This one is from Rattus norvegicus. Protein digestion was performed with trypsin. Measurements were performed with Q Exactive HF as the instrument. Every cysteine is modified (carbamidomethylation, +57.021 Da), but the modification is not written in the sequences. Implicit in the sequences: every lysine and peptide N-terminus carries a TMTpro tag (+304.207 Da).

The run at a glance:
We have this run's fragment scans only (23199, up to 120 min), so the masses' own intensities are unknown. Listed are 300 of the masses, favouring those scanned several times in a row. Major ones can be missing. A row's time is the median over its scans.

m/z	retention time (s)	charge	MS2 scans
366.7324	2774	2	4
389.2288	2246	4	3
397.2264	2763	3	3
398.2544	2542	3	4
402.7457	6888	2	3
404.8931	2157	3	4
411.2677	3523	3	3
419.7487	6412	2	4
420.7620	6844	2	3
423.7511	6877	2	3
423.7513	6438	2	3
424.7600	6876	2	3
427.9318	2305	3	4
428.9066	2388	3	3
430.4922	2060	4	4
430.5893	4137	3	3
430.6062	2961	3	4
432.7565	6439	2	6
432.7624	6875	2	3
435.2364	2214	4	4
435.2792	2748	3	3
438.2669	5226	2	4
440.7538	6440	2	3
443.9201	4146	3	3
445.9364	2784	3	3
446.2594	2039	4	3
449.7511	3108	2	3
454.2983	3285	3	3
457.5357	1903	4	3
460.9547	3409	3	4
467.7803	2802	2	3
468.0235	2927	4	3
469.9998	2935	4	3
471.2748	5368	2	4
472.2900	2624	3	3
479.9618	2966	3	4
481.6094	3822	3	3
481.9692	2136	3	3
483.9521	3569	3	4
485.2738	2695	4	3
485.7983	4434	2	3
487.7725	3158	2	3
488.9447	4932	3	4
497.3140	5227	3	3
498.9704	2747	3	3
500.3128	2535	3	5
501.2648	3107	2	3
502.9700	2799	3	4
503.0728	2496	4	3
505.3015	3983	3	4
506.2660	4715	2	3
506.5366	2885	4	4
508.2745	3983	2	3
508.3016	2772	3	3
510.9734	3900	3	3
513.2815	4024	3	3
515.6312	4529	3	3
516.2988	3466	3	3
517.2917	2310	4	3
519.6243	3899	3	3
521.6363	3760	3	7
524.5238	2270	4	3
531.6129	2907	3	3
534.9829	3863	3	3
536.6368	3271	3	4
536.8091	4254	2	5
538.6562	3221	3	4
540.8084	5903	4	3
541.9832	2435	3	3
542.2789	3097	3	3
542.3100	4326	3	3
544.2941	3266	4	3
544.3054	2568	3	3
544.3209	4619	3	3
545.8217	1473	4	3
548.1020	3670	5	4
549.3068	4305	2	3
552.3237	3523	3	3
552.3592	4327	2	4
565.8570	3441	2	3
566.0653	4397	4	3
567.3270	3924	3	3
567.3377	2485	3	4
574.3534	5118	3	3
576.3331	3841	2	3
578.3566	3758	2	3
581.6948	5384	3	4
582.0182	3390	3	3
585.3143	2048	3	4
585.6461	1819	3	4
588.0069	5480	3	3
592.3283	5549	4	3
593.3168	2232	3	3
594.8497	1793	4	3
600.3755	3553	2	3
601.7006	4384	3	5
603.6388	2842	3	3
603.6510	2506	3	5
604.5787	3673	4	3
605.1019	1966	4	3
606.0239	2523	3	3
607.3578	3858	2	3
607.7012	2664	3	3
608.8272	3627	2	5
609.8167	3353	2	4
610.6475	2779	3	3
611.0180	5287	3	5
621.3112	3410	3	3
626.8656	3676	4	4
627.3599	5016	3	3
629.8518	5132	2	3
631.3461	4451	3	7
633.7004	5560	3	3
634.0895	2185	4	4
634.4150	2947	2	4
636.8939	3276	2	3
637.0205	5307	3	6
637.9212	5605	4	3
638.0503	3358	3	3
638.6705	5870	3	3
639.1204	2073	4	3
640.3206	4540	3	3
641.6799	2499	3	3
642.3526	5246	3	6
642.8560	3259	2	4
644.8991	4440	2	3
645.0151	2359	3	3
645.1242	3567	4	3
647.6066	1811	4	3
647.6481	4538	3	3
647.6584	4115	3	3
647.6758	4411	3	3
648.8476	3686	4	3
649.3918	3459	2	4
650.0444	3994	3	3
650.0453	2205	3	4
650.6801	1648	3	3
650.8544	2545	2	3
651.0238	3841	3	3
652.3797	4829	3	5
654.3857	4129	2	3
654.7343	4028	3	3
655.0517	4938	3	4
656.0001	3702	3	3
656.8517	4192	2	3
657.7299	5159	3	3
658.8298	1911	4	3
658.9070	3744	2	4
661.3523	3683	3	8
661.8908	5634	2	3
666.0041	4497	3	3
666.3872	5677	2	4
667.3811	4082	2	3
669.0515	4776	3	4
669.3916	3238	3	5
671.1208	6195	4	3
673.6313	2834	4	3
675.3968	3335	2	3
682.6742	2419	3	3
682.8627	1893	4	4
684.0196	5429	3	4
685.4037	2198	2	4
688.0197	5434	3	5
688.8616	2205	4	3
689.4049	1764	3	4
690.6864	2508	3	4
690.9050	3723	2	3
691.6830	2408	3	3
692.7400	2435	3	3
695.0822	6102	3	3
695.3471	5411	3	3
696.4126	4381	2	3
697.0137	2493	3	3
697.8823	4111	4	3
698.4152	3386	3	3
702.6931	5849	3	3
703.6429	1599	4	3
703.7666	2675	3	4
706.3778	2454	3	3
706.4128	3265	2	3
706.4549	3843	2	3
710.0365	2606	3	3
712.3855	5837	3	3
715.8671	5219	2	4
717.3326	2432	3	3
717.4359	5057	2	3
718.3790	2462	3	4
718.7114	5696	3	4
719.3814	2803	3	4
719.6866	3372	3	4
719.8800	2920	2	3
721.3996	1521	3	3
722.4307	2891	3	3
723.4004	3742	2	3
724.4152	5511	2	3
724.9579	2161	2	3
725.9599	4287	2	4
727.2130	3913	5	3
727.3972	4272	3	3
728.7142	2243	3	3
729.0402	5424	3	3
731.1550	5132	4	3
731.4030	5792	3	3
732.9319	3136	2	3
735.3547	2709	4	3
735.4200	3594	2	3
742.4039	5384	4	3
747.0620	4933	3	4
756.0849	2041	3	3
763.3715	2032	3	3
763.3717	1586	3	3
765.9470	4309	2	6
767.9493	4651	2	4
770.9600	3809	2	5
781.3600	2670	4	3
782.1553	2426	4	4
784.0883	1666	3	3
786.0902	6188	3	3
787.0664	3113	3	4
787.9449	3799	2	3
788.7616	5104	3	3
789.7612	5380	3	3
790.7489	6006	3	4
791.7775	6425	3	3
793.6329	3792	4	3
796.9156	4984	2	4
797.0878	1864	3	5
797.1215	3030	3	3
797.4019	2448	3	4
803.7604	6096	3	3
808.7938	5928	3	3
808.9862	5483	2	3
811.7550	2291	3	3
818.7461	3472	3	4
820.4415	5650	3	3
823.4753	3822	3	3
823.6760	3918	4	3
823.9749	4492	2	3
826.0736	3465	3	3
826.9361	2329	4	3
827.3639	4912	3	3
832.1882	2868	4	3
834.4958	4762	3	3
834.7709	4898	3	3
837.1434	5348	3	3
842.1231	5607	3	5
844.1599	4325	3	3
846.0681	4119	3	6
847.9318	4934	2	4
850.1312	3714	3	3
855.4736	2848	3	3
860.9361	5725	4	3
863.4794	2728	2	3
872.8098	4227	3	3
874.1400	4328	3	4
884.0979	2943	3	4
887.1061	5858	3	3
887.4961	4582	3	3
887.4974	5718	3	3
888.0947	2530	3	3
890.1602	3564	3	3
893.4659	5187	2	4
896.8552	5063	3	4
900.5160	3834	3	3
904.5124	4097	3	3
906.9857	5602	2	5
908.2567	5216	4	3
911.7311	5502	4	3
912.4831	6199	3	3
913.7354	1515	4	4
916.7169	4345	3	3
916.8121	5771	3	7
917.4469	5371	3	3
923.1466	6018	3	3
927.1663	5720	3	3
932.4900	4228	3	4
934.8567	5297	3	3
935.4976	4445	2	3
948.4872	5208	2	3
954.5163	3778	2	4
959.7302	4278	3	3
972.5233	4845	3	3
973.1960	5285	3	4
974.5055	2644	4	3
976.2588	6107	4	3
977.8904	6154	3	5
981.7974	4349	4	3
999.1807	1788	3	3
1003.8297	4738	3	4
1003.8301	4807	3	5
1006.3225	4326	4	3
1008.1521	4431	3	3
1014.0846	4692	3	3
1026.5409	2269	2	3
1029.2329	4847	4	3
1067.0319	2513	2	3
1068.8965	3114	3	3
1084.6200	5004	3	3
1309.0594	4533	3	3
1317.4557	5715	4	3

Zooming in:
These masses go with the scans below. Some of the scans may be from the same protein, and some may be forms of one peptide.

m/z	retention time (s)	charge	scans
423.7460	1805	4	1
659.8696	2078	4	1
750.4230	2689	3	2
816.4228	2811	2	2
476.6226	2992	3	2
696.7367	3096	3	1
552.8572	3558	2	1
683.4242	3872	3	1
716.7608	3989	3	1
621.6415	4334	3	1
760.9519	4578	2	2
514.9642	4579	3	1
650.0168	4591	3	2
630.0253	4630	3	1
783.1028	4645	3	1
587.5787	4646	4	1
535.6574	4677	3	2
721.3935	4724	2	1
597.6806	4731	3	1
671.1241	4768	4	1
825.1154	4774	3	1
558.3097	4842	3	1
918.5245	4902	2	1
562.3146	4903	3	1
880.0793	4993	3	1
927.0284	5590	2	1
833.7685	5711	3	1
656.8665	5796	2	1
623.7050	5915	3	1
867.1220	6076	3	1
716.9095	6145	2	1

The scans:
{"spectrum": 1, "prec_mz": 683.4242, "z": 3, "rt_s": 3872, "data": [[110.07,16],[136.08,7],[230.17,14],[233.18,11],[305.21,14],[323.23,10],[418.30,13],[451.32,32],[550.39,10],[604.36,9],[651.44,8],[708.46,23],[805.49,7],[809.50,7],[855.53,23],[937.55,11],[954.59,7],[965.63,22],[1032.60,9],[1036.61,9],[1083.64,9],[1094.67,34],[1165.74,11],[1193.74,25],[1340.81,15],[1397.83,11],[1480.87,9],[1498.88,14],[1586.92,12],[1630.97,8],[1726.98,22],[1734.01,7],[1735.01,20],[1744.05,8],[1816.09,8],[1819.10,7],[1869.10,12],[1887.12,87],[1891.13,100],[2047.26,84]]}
Interpretation: IKDEVFGTVK
Confidence in the match: 99%
Labelled peaks: whole tag 305.21, b1 418.30, y1 451.32, y2 550.39, y3 651.44, y4 708.46, y5 855.53, y6 954.59, b3 965.63, y7 1083.64, b4 1094.67, a5 1165.74, b5 1193.74, b6 1340.81, b7 1397.83, b8-H2O 1480.87, b8 1498.88, y9 1630.97

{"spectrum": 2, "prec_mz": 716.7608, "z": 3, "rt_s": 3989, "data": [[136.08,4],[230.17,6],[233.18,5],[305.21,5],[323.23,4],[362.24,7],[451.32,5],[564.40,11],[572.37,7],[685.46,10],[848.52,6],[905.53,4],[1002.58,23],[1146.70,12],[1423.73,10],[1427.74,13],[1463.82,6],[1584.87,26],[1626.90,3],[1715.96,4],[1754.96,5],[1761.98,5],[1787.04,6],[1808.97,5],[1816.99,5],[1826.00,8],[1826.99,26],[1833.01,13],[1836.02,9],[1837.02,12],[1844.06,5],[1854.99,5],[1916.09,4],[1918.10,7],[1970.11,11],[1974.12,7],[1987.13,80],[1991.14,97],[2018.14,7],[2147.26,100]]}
Interpretation: GPLLYAARPPEDLK
Confidence in the match: 99%
Labelled peaks: imm. Y 136.08, whole tag 305.21, b1 362.24, y1 451.32, y2 564.40, b3 572.37, b4 685.46, b5 848.52, y5 905.53, y6 1002.58, b8 1146.70, y10 1463.82, b12 1584.87, y13 1787.04

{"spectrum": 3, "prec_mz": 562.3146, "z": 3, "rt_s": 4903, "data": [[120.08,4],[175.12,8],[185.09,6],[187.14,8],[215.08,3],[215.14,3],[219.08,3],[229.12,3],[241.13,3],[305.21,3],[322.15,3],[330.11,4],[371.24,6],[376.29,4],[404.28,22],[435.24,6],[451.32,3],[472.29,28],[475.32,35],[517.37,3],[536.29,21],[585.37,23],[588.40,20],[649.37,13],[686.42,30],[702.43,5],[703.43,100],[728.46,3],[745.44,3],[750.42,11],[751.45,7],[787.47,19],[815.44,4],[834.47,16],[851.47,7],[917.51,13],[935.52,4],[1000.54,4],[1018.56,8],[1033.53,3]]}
Interpretation: VALDMTTLTIM[+15.9949]R
Confidence in the match: 99%
Labelled peaks: y1 175.12, int TL-CO 187.14, int TL 215.14, int LD 229.12, whole tag 305.21, y2 322.15, y3-CH4SO 371.24, a1 376.29, b1 404.28, y3 435.24, y4-CH4SO 472.29, b2 475.32, y4 536.29, y5-CH4SO 585.37, b3 588.40, y5 649.37, y6-CH4SO 686.42, b4 703.43, y6 750.42, y7-CH4SO 787.47, b5 834.47, y7 851.47, b6-H2O 917.51, b6 935.52, b7-H2O 1018.56, y9-CH4SO 1033.53

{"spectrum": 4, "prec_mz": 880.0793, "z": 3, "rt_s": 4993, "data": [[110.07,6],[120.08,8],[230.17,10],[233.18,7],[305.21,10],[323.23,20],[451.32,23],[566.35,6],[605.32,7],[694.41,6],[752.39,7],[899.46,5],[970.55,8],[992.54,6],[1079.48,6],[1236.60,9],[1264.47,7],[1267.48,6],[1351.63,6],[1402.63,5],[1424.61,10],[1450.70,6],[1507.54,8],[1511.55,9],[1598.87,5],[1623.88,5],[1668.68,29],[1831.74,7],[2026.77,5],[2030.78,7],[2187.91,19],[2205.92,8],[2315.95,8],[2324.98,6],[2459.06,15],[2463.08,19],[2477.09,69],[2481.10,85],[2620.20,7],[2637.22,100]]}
Interpretation: GNEFFCEVDEDYIQDK, carrying a sodium ion in place of a proton (+21.982 Da) at an undetermined site
Confidence in the match: 90%
Labelled peaks: imm. F 120.08, whole tag 305.21, y1 451.32, y2 566.35, b3 605.32, y3 694.41, b4 752.39, b5 899.46, y5 970.55, y7 1236.60, y8 1351.63, b9 1402.63, y9 1450.70, b11 1668.68, b12 1831.74, b15 2187.91

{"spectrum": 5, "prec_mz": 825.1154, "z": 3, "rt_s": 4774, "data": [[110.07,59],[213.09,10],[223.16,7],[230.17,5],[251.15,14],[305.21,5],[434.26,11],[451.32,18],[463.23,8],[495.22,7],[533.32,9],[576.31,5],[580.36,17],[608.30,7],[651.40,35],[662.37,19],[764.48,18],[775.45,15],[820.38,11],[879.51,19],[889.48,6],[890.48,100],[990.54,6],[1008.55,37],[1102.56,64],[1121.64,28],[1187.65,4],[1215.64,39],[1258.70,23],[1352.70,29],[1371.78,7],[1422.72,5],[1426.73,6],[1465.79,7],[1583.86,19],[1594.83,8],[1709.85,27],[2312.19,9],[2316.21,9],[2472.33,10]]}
Interpretation: EVELDPDIHLEDIAEK
Confidence in the match: 99%
Labelled peaks: imm. H 110.07, int DP 213.09, int IH-CO 223.16, int IH 251.15, whole tag 305.21, b1 434.26, y1 451.32, int PDIH 463.23, int HLED 495.22, b2 533.32, int PDIHL 576.31, y2 580.36, y3 651.40, b3 662.37, y4 764.48, b4 775.45, y5 879.51, b5 890.48, y6-H2O 990.54, y6 1008.55, b7 1102.56, y7 1121.64, a8 1187.65, b8 1215.64, y8 1258.70, b9 1352.70, y9 1371.78, b10 1465.79, y11 1583.86, b11 1594.83, b12 1709.85

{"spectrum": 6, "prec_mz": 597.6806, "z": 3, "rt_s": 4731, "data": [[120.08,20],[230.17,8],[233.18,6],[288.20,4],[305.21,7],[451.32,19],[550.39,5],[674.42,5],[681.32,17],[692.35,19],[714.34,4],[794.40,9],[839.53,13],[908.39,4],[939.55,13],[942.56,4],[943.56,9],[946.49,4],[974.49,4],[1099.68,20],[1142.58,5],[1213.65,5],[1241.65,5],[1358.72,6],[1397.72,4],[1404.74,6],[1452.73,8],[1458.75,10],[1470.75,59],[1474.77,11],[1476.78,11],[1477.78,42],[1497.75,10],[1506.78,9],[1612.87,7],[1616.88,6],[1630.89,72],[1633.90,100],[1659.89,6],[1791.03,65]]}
Interpretation: NASDLFPAVVK + a sodium ion in place of a proton (+21.982 Da) (site open)
Confidence in the match: 40%
Labelled peaks: imm. F 120.08, whole tag 305.21, y1 451.32, y2 550.39, b4 714.34, a6 946.49, b6 974.49, b8 1142.58, a9 1213.65, b9 1241.65, precursor 1791.03

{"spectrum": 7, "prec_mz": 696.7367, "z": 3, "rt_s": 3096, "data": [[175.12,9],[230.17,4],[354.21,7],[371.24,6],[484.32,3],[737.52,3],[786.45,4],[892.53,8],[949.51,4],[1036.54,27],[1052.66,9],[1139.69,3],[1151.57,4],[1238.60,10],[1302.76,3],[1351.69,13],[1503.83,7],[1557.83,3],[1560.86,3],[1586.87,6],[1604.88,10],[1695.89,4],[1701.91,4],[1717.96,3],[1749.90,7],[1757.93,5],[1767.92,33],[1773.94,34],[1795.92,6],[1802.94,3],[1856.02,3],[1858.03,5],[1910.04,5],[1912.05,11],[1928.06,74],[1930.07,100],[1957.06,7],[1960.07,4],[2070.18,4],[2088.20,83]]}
Interpretation: KLSDSYSNTLPVR
Confidence in the match: 99%
Labelled peaks: y1 175.12, y3-NH3 354.21, y3 371.24, y4 484.32, b1 737.52, y7 786.45, y8 949.51, y9 1036.54, b4 1052.66, b5 1139.69, y10 1151.57, y11 1238.60, b6 1302.76, y12 1351.69, b8 1503.83, b9-H2O 1586.87, b9 1604.88, b10 1717.96, precursor 2088.20

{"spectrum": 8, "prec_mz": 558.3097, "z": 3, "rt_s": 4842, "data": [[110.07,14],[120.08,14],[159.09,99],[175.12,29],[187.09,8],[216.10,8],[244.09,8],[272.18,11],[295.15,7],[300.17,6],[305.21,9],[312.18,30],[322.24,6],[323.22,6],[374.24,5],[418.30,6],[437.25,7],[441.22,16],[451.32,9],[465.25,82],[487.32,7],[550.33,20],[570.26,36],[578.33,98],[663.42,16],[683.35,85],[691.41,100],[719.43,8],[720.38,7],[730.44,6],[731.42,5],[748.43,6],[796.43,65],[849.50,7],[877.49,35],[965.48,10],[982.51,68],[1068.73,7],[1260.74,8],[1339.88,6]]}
Interpretation: CLIWLLEEHR
Confidence in the match: 99%
Labelled peaks: imm. H 110.07, imm. W 159.09, y1 175.12, int IW-CO 272.18, y2-NH3 295.15, int IW 300.17, whole tag 305.21, y2 312.18, a1 437.25, y3 441.22, b1 465.25, a2 550.33, y4 570.26, b2 578.33, a3 663.42, y5 683.35, b3 691.41, y6 796.43, a4 849.50, b4 877.49, y7-NH3 965.48, y7 982.51

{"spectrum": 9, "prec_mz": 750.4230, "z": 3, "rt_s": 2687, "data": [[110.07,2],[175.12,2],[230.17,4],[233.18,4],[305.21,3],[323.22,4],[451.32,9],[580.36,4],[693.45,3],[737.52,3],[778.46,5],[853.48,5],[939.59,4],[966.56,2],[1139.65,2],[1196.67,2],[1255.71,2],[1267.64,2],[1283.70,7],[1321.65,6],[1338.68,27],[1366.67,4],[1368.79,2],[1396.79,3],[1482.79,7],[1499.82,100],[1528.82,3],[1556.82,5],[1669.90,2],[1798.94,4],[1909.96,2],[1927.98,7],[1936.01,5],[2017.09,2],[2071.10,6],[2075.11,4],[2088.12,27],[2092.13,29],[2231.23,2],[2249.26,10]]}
Interpretation: KQCNGSLCLEK
Confidence in the match: 99%
Labelled peaks: whole tag 305.21, y1 451.32, y2 580.36, y3 693.45, b1 737.52, y4 853.48, y5 966.56, b4 1139.65, b5 1196.67, a6 1255.71, b6 1283.70, y9-H2O 1366.67, a7 1368.79, b7 1396.79, a8 1528.82, b8 1556.82, b9 1669.90, b10 1798.94, precursor 2249.26

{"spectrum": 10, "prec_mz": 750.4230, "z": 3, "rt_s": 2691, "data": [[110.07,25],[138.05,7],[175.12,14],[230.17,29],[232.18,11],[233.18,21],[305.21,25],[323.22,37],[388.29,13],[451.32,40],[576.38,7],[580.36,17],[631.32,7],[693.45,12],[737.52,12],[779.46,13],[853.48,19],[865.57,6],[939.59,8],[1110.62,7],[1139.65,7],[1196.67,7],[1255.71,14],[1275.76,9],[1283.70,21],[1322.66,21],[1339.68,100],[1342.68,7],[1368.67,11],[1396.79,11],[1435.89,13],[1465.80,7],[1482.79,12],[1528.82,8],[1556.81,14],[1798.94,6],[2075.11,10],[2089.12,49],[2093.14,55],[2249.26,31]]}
Same precursor as scan 9 and at about the same time. The peaks in common include scan 9's b6, b7, b8, b10, y1, y2, y3 and y4.
Interpretation: KQCNGSLCLEK
Confidence in the match: 99%
Labelled peaks: whole tag 305.21, y1 451.32, y2 580.36, y3 693.45, b1 737.52, y4 853.48, b2 865.57, y7 1110.62, b4 1139.65, b5 1196.67, a6 1255.71, b6 1283.70, b7 1396.79, a8 1528.82, b8 1556.81, b10 1798.94, precursor 2249.26

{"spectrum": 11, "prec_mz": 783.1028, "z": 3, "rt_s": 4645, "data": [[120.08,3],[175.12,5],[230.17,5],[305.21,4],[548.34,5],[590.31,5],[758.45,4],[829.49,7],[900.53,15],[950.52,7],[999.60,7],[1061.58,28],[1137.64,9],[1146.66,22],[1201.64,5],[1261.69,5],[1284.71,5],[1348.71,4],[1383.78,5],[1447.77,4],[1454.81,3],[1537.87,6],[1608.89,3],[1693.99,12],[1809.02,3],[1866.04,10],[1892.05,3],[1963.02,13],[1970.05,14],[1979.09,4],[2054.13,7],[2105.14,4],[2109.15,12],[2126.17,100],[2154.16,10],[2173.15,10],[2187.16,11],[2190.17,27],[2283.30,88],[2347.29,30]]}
Interpretation: SM[+15.9949]DKDFVAATIQAIGR
Confidence in the match: 99%
Labelled peaks: imm. F 120.08, y1 175.12, whole tag 305.21, b3-CH4SO 590.31, y7 758.45, y8 829.49, y9 900.53, y10 999.60, b5-CH4SO 1137.64, y11 1146.66, b5 1201.64, y12 1261.69, b6-CH4SO 1284.71, b6 1348.71, b7-CH4SO 1383.78, b7 1447.77, b8-CH4SO 1454.81, y13 1693.99, y14 1809.02, y15-CH4SO 1892.05, precursor 2347.29

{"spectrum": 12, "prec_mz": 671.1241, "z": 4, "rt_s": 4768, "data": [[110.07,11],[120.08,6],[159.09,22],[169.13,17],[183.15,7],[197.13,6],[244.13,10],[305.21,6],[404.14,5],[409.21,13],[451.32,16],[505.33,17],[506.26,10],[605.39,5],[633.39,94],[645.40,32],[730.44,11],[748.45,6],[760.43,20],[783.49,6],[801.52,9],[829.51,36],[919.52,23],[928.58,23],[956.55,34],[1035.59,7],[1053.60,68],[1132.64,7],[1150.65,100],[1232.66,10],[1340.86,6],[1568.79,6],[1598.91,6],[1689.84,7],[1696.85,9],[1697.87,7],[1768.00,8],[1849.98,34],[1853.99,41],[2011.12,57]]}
Interpretation: SLQPVVSCGWLPPPVN[+0.9840]GHK
Confidence in the match: 99%
Labelled peaks: imm. H 110.07, imm. W 159.09, int PV-CO 169.13, int PV 197.13, whole tag 305.21, int CGW 404.14, int PPVN[+0.9840] 409.21, y1 451.32, b2 505.33, int PPPVN[+0.9840] 506.26, a3 605.39, b3 633.39, y3 645.40, b4 730.44, y4 760.43, a5 801.52, b5 829.51, b6 928.58, y6 956.55, y7 1053.60, y8 1150.65, b9 1232.66

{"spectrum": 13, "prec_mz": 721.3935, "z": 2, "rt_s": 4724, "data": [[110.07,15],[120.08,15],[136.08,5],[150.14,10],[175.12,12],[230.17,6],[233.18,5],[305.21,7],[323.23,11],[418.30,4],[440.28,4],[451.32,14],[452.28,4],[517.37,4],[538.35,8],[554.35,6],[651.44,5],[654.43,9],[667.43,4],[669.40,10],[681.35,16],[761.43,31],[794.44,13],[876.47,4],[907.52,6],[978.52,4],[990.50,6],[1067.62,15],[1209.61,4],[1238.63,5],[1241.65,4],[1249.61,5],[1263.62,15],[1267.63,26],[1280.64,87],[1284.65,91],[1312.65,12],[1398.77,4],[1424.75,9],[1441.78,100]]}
Interpretation: FNDLISCIR
Confidence in the match: 99%
Labelled peaks: imm. F 120.08, y1 175.12, whole tag 305.21, b1 452.28, b3 681.35, y6 761.43, b4 794.44, y7 876.47, b5 907.52, y8 990.50, precursor 1441.78

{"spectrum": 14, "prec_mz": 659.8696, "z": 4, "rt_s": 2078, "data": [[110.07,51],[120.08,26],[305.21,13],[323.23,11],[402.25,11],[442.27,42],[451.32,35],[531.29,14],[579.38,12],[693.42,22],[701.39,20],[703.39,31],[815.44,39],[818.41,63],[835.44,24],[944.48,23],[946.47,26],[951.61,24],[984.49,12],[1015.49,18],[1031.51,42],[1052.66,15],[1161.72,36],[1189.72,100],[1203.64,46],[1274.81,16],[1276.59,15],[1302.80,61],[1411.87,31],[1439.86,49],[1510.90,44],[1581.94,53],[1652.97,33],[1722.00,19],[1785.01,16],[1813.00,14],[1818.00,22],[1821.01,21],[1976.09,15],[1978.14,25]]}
Interpretation: KVDTHIHAAACMNQK
Confidence in the match: 99%
Labelled peaks: imm. H 110.07, whole tag 305.21, y1 451.32, y2 579.38, y3 693.42, b3 951.61, y5 984.49, b4 1052.66, a5 1161.72, b5 1189.72, a6 1274.81, b6 1302.80, a7 1411.87, b7 1439.86, b8 1510.90, b9 1581.94, b10 1652.97, a11 1785.01, b11 1813.00

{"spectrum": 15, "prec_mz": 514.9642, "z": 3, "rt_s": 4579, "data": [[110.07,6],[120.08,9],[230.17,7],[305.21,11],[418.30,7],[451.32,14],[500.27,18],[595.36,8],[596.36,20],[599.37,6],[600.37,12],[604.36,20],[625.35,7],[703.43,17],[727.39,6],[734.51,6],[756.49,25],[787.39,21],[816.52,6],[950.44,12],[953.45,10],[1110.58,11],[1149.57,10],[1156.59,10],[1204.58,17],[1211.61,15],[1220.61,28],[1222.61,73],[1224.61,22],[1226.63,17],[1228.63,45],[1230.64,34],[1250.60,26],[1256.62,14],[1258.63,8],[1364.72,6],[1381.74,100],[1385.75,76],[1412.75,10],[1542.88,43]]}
Interpretation: none found

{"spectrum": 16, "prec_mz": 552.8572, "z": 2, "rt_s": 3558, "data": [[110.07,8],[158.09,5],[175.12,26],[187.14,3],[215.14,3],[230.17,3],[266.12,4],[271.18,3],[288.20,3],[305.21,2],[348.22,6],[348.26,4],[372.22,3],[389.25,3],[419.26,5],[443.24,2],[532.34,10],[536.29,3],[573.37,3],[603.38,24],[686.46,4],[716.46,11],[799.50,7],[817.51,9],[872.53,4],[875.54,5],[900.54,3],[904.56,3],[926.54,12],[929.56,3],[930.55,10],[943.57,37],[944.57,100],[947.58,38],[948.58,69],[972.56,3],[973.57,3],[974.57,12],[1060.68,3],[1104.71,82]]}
Interpretation: NLAITLR
Confidence in the match: 99%
Labelled peaks: y1-NH3 158.09, y1 175.12, y2-NH3 271.18, y2 288.20, whole tag 305.21, y3-NH3 372.22, y3 389.25, b1 419.26, b2 532.34, y5 573.37, b3 603.38, y6 686.46, b4 716.46, b5-H2O 799.50, b5 817.51, precursor 1104.71

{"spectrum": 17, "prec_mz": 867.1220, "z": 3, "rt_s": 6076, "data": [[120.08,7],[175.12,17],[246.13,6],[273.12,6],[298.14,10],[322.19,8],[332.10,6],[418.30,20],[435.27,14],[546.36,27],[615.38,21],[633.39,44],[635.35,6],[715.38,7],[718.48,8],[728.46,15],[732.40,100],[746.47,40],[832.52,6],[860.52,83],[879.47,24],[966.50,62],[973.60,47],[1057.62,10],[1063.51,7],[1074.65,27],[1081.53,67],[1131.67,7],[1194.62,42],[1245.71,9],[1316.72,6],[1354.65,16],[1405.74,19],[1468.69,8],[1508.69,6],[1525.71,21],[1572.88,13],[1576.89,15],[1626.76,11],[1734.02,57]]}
Interpretation: LQSLNLTGNCLDSFPAELFR
Confidence in the match: 99%
Labelled peaks: imm. F 120.08, y1 175.12, int TGN 273.12, int PAE 298.14, y2 322.19, int GNC 332.10, b1 418.30, y3 435.27, b2 546.36, b3-H2O 615.38, b3 633.39, y5 635.35, y6-NH3 715.38, a4 718.48, b4-H2O 728.46, y6 732.40, b4 746.47, a5 832.52, b5 860.52, y7 879.47, y8 966.50, b6 973.60, b7-NH3 1057.62, y9-H2O 1063.51, b7 1074.65, y9 1081.53, b8 1131.67, y10 1194.62, b9 1245.71, y11 1354.65, b10 1405.74, y12 1468.69, y13-NH3 1508.69, y13 1525.71, y14 1626.76

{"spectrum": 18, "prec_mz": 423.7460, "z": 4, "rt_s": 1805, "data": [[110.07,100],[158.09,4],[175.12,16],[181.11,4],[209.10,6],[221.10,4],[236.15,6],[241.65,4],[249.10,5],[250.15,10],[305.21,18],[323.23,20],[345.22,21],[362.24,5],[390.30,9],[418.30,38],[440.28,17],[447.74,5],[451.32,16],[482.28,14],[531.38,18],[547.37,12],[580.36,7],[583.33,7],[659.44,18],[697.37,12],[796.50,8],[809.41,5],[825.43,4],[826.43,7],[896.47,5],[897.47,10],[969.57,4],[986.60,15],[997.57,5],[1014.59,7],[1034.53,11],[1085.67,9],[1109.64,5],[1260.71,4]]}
Interpretation: LLQHAQNTHGLR
Confidence in the match: 99%
Labelled peaks: imm. H 110.07, y1-NH3 158.09, y1 175.12, int HA-CO 181.11, int HA 209.10, y4^2 241.65, whole tag 305.21, y3 345.22, a1 390.30, b1 418.30, y4 482.28, b2 531.38, y5 583.33, b3 659.44, y6 697.37, b4 796.50, y7 825.43, y8 896.47, b7 1109.64

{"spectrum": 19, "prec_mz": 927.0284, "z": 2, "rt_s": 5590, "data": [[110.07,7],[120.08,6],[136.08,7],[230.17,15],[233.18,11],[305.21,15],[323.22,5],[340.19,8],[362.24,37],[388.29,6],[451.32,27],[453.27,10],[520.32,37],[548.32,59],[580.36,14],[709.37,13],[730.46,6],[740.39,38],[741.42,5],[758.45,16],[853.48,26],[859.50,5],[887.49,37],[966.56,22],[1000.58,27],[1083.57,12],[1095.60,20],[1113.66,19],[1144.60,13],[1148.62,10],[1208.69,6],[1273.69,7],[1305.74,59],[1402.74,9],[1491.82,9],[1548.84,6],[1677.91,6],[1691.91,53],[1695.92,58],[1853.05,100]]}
Interpretation: GWPLELLCEK
Confidence in the match: 80%
Lower-ranked matches: GWPLELICEK (15%)
Labelled peaks, taking the likeliest candidate: whole tag 305.21, int PLE 340.19, b1 362.24, y1 451.32, int PLEL 453.27, a2 520.32, b2 548.32, y2 580.36, a4 730.46, y3 740.39, b4 758.45, y4 853.48, a5 859.50, b5 887.49, y5 966.56, b6 1000.58, y6 1095.60, b7 1113.66, y7 1208.69, b8 1273.69, y8 1305.74, b9 1402.74, y9 1491.82, precursor 1853.05

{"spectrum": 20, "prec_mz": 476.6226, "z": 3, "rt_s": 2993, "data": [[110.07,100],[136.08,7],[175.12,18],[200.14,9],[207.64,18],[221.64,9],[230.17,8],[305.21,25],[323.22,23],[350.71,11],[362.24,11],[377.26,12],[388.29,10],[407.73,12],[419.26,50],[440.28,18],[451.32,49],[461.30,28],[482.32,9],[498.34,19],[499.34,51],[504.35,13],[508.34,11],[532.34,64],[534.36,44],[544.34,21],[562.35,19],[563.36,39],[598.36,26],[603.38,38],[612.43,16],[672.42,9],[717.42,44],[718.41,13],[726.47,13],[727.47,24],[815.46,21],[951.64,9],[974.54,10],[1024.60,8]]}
Interpretation: NIANIM[+15.9949]K
Confidence in the match: 99%
Labelled peaks: whole tag 305.21, b1 419.26, y1 451.32, a2 504.35, b2 532.34, y2-CH4SO 534.36, y2 598.36, b3 603.38, b4 717.42

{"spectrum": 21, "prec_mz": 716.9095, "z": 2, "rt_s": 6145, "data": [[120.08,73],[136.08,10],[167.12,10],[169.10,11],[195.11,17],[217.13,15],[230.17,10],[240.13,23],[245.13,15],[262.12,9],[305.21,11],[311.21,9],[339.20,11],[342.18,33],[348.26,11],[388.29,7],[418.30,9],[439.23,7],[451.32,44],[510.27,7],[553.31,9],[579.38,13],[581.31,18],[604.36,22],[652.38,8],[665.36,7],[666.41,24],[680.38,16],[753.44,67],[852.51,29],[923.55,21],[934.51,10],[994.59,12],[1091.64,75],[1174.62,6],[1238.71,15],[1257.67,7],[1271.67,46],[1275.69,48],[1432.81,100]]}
Interpretation: no confident match

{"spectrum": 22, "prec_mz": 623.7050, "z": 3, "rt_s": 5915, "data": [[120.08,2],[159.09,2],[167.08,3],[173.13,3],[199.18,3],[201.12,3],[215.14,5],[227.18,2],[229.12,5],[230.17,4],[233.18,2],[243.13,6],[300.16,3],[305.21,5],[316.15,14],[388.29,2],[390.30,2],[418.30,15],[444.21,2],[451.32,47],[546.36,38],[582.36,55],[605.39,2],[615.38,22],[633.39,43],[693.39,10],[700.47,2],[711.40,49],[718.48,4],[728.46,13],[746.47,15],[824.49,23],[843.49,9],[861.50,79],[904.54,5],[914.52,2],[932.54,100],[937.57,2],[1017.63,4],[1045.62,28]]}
Interpretation: LQSLDALLEMK
Confidence in the match: 99%
Labelled peaks: int SL-CO 173.13, int LL-CO 199.18, int SL 201.12, int LE-CO 215.14, int LL 227.18, int LD 229.12, int LE 243.13, int LDA 300.16, whole tag 305.21, int SLD 316.15, a1 390.30, b1 418.30, int QSLD 444.21, y1 451.32, b2 546.36, y2 582.36, a3 605.39, b3-H2O 615.38, b3 633.39, y3-H2O 693.39, y3 711.40, a4 718.48, b4-H2O 728.46, b4 746.47, y4 824.49, b5-H2O 843.49, b5 861.50, a6 904.54, b6-H2O 914.52, b6 932.54, y5 937.57, a7 1017.63, b7 1045.62

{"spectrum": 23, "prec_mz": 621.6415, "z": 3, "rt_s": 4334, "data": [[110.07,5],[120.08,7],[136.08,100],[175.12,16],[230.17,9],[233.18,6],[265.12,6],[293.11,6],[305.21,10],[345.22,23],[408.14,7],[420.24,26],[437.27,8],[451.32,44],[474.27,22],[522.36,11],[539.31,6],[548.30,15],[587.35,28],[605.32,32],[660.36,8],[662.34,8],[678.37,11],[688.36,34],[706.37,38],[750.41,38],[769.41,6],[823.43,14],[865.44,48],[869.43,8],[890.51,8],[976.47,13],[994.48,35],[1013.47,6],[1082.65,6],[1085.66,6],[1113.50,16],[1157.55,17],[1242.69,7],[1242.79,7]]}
Interpretation: DQGTYEDYLEGLR
Confidence in the match: 99%
Labelled peaks: imm. Y 136.08, y1 175.12, int TY 265.12, int YE 293.11, whole tag 305.21, y3 345.22, int YED 408.14, b1 420.24, y4 474.27, b2 548.30, y5 587.35, b3 605.32, a4 678.37, b4-H2O 688.36, b4 706.37, y6 750.41, y7 865.44, b5 869.43, y8-H2O 976.47, y8 994.48, b7 1113.50, y9 1157.55

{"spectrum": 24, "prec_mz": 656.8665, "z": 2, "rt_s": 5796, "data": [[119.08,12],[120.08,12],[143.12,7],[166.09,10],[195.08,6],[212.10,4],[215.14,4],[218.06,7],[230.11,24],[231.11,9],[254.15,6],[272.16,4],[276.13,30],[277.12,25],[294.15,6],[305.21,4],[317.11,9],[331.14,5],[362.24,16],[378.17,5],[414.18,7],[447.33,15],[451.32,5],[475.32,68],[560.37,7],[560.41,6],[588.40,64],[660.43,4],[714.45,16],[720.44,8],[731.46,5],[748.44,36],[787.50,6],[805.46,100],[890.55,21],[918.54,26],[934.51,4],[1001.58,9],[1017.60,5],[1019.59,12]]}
Interpretation: GIICGLTQF
Confidence in the match: 99%
Labelled peaks: imm. F 120.08, y1 166.09, int TQ-H2O 212.10, int LT 215.14, int CG 218.06, int TQ 230.11, int GLT-H2O 254.15, int GLT 272.16, y2-H2O 276.13, y2-NH3 277.12, y2 294.15, whole tag 305.21, int ICG 331.14, b1 362.24, y3-NH3 378.17, a2 447.33, b2 475.32, a3 560.41, b3 588.40, a4 720.44, b4 748.44, b5 805.46, a6 890.55, b6 918.54, b7-H2O 1001.58, b7 1019.59

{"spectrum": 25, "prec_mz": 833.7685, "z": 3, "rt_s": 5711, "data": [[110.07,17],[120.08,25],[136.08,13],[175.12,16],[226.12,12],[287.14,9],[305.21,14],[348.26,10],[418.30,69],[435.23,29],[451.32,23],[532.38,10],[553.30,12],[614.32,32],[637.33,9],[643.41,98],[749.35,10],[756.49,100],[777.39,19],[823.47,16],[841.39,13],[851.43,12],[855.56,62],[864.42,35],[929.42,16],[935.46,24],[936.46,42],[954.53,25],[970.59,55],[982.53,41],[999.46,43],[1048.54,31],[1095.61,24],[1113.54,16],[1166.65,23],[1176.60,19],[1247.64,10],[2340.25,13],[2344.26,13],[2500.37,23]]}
Interpretation: LPQLVDMSAQIASGM[+15.9949]AYVER
Confidence in the match: 90%
Labelled peaks: imm. Y 136.08, y1 175.12, int PQ 226.12, y2-NH3 287.14, whole tag 305.21, b1 418.30, int PQLVD 553.30, y5 637.33, b3 643.41, b4 756.49, y7-CH4SO 777.39, y7 841.39, b5 855.56, y8-CH4SO 864.42, y9-CH4SO 935.46, b6 970.59, y9 999.46, y10-CH4SO 1048.54, y11-CH4SO 1176.60, y12-CH4SO 1247.64

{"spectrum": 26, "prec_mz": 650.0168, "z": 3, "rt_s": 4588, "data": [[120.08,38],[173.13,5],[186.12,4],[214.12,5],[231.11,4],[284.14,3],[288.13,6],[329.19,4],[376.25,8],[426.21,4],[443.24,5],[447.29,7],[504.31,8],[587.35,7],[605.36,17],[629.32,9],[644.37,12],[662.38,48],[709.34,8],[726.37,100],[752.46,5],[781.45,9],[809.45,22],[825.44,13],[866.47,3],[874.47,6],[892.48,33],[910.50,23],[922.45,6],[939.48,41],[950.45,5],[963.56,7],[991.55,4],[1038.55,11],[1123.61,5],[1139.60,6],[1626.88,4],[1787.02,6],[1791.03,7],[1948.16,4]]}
Interpretation: AAGTGFTVNVPWNGPR
Confidence in the match: 99%
Labelled peaks: imm. F 120.08, int VN-CO 186.12, int VN 214.12, int PW 284.14, y3 329.19, b1 376.25, y4-NH3 426.21, y4 443.24, b2 447.29, b3 504.31, b4-H2O 587.35, b4 605.36, y5 629.32, b5-H2O 644.37, b5 662.38, y6-NH3 709.34, y6 726.37, a6 781.45, b6 809.45, y7 825.44, b7-H2O 892.48, b7 910.50, y8-NH3 922.45, y8 939.48, b8-H2O 991.55, y9 1038.55, b9 1123.61, y10 1139.60

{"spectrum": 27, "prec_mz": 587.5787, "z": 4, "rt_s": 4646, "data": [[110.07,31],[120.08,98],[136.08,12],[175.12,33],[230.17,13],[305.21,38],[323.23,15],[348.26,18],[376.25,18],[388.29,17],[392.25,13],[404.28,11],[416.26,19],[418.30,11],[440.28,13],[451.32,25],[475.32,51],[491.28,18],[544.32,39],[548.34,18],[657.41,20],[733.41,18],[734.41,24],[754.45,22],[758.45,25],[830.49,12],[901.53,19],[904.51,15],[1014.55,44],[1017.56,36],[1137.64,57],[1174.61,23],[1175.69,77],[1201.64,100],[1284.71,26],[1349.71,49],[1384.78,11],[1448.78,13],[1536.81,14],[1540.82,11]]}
The same neutral mass as scan 11, in a different charge state and at about the same time. Shared peaks include scan 11's b5, y1 and y7.
Interpretation: SM[+15.9949]DKDFVAATIQAIGR
Confidence in the match: 90%
Labelled peaks: imm. F 120.08, y1 175.12, whole tag 305.21, b1 392.25, y4 416.26, y5 544.32, y6 657.41, y7 758.45, b5-CH4SO 1137.64, b5 1201.64, b6-CH4SO 1284.71

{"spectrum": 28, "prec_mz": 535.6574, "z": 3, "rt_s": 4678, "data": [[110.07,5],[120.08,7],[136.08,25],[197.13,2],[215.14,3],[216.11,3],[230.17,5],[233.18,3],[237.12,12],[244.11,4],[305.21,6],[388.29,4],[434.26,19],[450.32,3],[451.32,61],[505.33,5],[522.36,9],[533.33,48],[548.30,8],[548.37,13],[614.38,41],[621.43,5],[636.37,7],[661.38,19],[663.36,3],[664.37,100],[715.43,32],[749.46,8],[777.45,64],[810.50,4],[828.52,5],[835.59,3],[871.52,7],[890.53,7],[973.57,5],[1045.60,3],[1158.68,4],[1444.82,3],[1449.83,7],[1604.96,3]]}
Interpretation: EVMLLTYK
Confidence in the match: 99%
Labelled peaks: imm. Y 136.08, int LT-H2O 197.13, int LT 215.14, whole tag 305.21, b1 434.26, y1 451.32, a2 505.33, b2 533.33, y2 614.38, a3 636.37, b3 664.37, y3 715.43, a4 749.46, b4 777.45, y4-H2O 810.50, y4 828.52, b5 890.53, b6-H2O 973.57, precursor 1604.96

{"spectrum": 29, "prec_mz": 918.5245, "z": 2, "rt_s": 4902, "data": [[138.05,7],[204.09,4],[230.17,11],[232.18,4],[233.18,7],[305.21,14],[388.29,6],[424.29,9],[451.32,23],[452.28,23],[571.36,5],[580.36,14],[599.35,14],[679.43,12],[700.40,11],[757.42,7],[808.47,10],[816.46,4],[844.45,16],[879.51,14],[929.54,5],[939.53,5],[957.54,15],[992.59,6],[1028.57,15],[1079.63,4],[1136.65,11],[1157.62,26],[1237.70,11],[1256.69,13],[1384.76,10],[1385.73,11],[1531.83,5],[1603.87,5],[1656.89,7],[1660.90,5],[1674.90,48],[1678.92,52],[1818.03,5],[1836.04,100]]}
Interpretation: FFTGSLAEVEK
Confidence in the match: 99%
Labelled peaks: whole tag 305.21, a1 424.29, y1 451.32, b1 452.28, a2 571.36, y2 580.36, b2 599.35, y3 679.43, b3 700.40, b4 757.42, y4 808.47, a5 816.46, b5 844.45, y5 879.51, a6 929.54, b6-H2O 939.53, b6 957.54, y6 992.59, b7 1028.57, y7 1079.63, y8 1136.65, b8 1157.62, y9 1237.70, b9 1256.69, y10 1384.76, b10 1385.73, precursor 1836.04

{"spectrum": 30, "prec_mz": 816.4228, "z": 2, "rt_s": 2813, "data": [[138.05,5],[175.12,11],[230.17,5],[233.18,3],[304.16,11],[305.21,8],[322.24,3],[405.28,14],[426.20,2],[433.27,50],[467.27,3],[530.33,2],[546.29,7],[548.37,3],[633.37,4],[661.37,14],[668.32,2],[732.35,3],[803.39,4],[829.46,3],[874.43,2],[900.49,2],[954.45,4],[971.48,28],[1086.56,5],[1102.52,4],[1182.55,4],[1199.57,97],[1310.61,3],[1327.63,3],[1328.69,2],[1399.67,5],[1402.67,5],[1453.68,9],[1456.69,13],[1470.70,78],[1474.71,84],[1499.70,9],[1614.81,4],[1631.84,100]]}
Interpretation: QPMPAAGELEER
Confidence in the match: 99%
Labelled peaks: y1 175.12, y2 304.16, whole tag 305.21, a1 405.28, int PAAGE 426.20, b1 433.27, b2 530.33, y4 546.29, a3 633.37, b3 661.37, y6 732.35, y7 803.39, b5 829.46, y8 874.43, b6 900.49, y9-NH3 954.45, y9 971.48, b8 1086.56, y10 1102.52, y11-NH3 1182.55, y11 1199.57, b10 1328.69, precursor 1631.84

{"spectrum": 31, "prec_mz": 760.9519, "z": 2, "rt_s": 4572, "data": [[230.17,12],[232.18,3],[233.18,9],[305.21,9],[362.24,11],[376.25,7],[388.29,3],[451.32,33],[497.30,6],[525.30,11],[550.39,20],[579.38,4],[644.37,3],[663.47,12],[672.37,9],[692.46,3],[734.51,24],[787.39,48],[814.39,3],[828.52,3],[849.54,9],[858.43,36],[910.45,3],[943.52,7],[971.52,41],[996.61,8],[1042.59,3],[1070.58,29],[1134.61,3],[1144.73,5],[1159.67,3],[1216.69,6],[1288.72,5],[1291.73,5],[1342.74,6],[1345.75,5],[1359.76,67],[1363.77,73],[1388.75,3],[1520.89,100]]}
Interpretation: GYFDALVK
Confidence in the match: 99%
Labelled peaks: whole tag 305.21, b1 362.24, y1 451.32, a2 497.30, b2 525.30, y2 550.39, a3 644.37, y3 663.47, b3 672.37, y4 734.51, b4 787.39, y5 849.54, b5 858.43, a6 943.52, b6 971.52, y6 996.61, a7 1042.59, b7 1070.58, y7 1159.67, precursor 1520.89

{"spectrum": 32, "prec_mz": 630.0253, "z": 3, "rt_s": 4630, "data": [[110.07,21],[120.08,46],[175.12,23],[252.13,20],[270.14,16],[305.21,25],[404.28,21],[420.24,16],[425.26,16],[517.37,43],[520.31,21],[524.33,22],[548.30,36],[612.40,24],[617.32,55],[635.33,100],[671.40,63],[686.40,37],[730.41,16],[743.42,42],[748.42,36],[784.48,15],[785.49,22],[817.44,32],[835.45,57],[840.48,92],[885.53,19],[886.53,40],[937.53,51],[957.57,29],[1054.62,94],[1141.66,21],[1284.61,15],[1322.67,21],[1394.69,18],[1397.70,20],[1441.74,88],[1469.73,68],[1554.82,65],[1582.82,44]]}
Interpretation: DGASLSPATLFVHIR
Confidence in the match: 99%
Labelled peaks: imm. H 110.07, imm. F 120.08, y1 175.12, int PAT-H2O 252.13, int PAT 270.14, whole tag 305.21, b1 420.24, y3 425.26, a3 520.31, y4 524.33, b3 548.30, b4-H2O 617.32, b4 635.33, y5 671.40, b5-H2O 730.41, b5 748.42, y6 784.48, b6-H2O 817.44, b6 835.45, y7 885.53

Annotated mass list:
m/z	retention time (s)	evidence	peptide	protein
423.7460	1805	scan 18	LLQHAQNTHGLR	Bcl11a
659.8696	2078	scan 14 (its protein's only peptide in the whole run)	KVDTHIHAAACMNQK	Ampd1 (or a close relative) (rests on one peptide)
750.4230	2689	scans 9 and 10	KQCNGSLCLEK	Bcl11a
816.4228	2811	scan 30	QPMPAAGELEER	Fmnl1
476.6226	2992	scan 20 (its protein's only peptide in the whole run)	NIANIM[+15.9949]K	Similar to prion protein interacting protein 1, isoform CRA_b (A6JZE0) (rests on one peptide)
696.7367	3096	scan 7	KLSDSYSNTLPVR	Baiap2
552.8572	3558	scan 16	NLAITLR	Fmnl1
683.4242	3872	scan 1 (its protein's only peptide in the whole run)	IKDEVFGTVK	Twf1 (rests on one peptide)
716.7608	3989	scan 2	GPLLYAARPPEDLK	Lrrc47
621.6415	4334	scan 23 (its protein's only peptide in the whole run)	DQGTYEDYLEGLR	Myl6bl1 (rests on one peptide)
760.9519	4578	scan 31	GYFDALVK	Baiap2
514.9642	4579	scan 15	unknown	-
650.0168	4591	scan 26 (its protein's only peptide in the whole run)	AAGTGFTVNVPWNGPR	Hdac6 (rests on one peptide)
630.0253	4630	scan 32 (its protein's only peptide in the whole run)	DGASLSPATLFVHIR	Plcd3 (rests on one peptide)
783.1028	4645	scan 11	SM[+15.9949]DKDFVAATIQAIGR	Ap3b2
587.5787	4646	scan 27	SM[+15.9949]DKDFVAATIQAIGR	Ap3b2
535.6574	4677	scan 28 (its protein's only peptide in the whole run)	EVMLLTYK	Dgki (rests on one peptide)
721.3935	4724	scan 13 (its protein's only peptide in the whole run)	FNDLISCIR	Srgap1 (rests on one peptide)
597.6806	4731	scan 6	NASDLFPAVVK with a sodium ion in place of a proton (+21.982 Da); the site is not settled (only a guess)	Ap3b2, if the peptide is right
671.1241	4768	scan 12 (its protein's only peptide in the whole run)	SLQPVVSCGWLPPPVN[+0.9840]GHK	Susd2 (rests on one peptide)
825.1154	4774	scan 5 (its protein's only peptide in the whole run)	EVELDPDIHLEDIAEK	Katnal1 (rests on one peptide)
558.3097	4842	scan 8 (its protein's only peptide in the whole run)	CLIWLLEEHR	Ttc3 (rests on one peptide)
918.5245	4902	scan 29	FFTGSLAEVEK	Trim32
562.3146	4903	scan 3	VALDMTTLTIM[+15.9949]R	Psmc6
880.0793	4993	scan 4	GNEFFCEVDEDYIQDK plus a sodium ion in place of a proton (+21.982 Da), site not determined	Csnk2b
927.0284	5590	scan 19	GWPLELLCEK (I or L uncertain)	Ilf3 (or a close relative)
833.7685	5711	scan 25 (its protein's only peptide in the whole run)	LPQLVDMSAQIASGM[+15.9949]AYVER	Src (rests on one peptide)
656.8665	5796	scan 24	GIICGLTQF	Gk
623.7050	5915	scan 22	LQSLDALLEMK	Fmnl1
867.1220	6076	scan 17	LQSLNLTGNCLDSFPAELFR	Lrrc47
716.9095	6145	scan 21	unknown	-

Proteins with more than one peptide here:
- Scans 2 and 17: 2 peptides of Leucine rich repeat containing 47 (Lrrc47, F1LT49). These scans cover residues 177-196 and 404-417 of its 601 residues.
- Scans 7 and 31: 2 peptides of BAR/IMD domain-containing adapter protein 2 (Baiap2, Q6GMN2). These scans cover residues 51-58 and 333-345 of its 535 residues.
- Scans 9, 10 and 18: 2 peptides of BCL11 transcription factor A (Bcl11a, A0A8I6ATN1). These scans cover residues 69-79 and 185-196 of its 835 residues.
- Scans 16, 22 and 30: 3 peptides of Formin-like 1 (Fmnl1, A0A8I5ZYX6). These scans cover residues 27-38, 719-725 and 863-873 of its 1097 residues.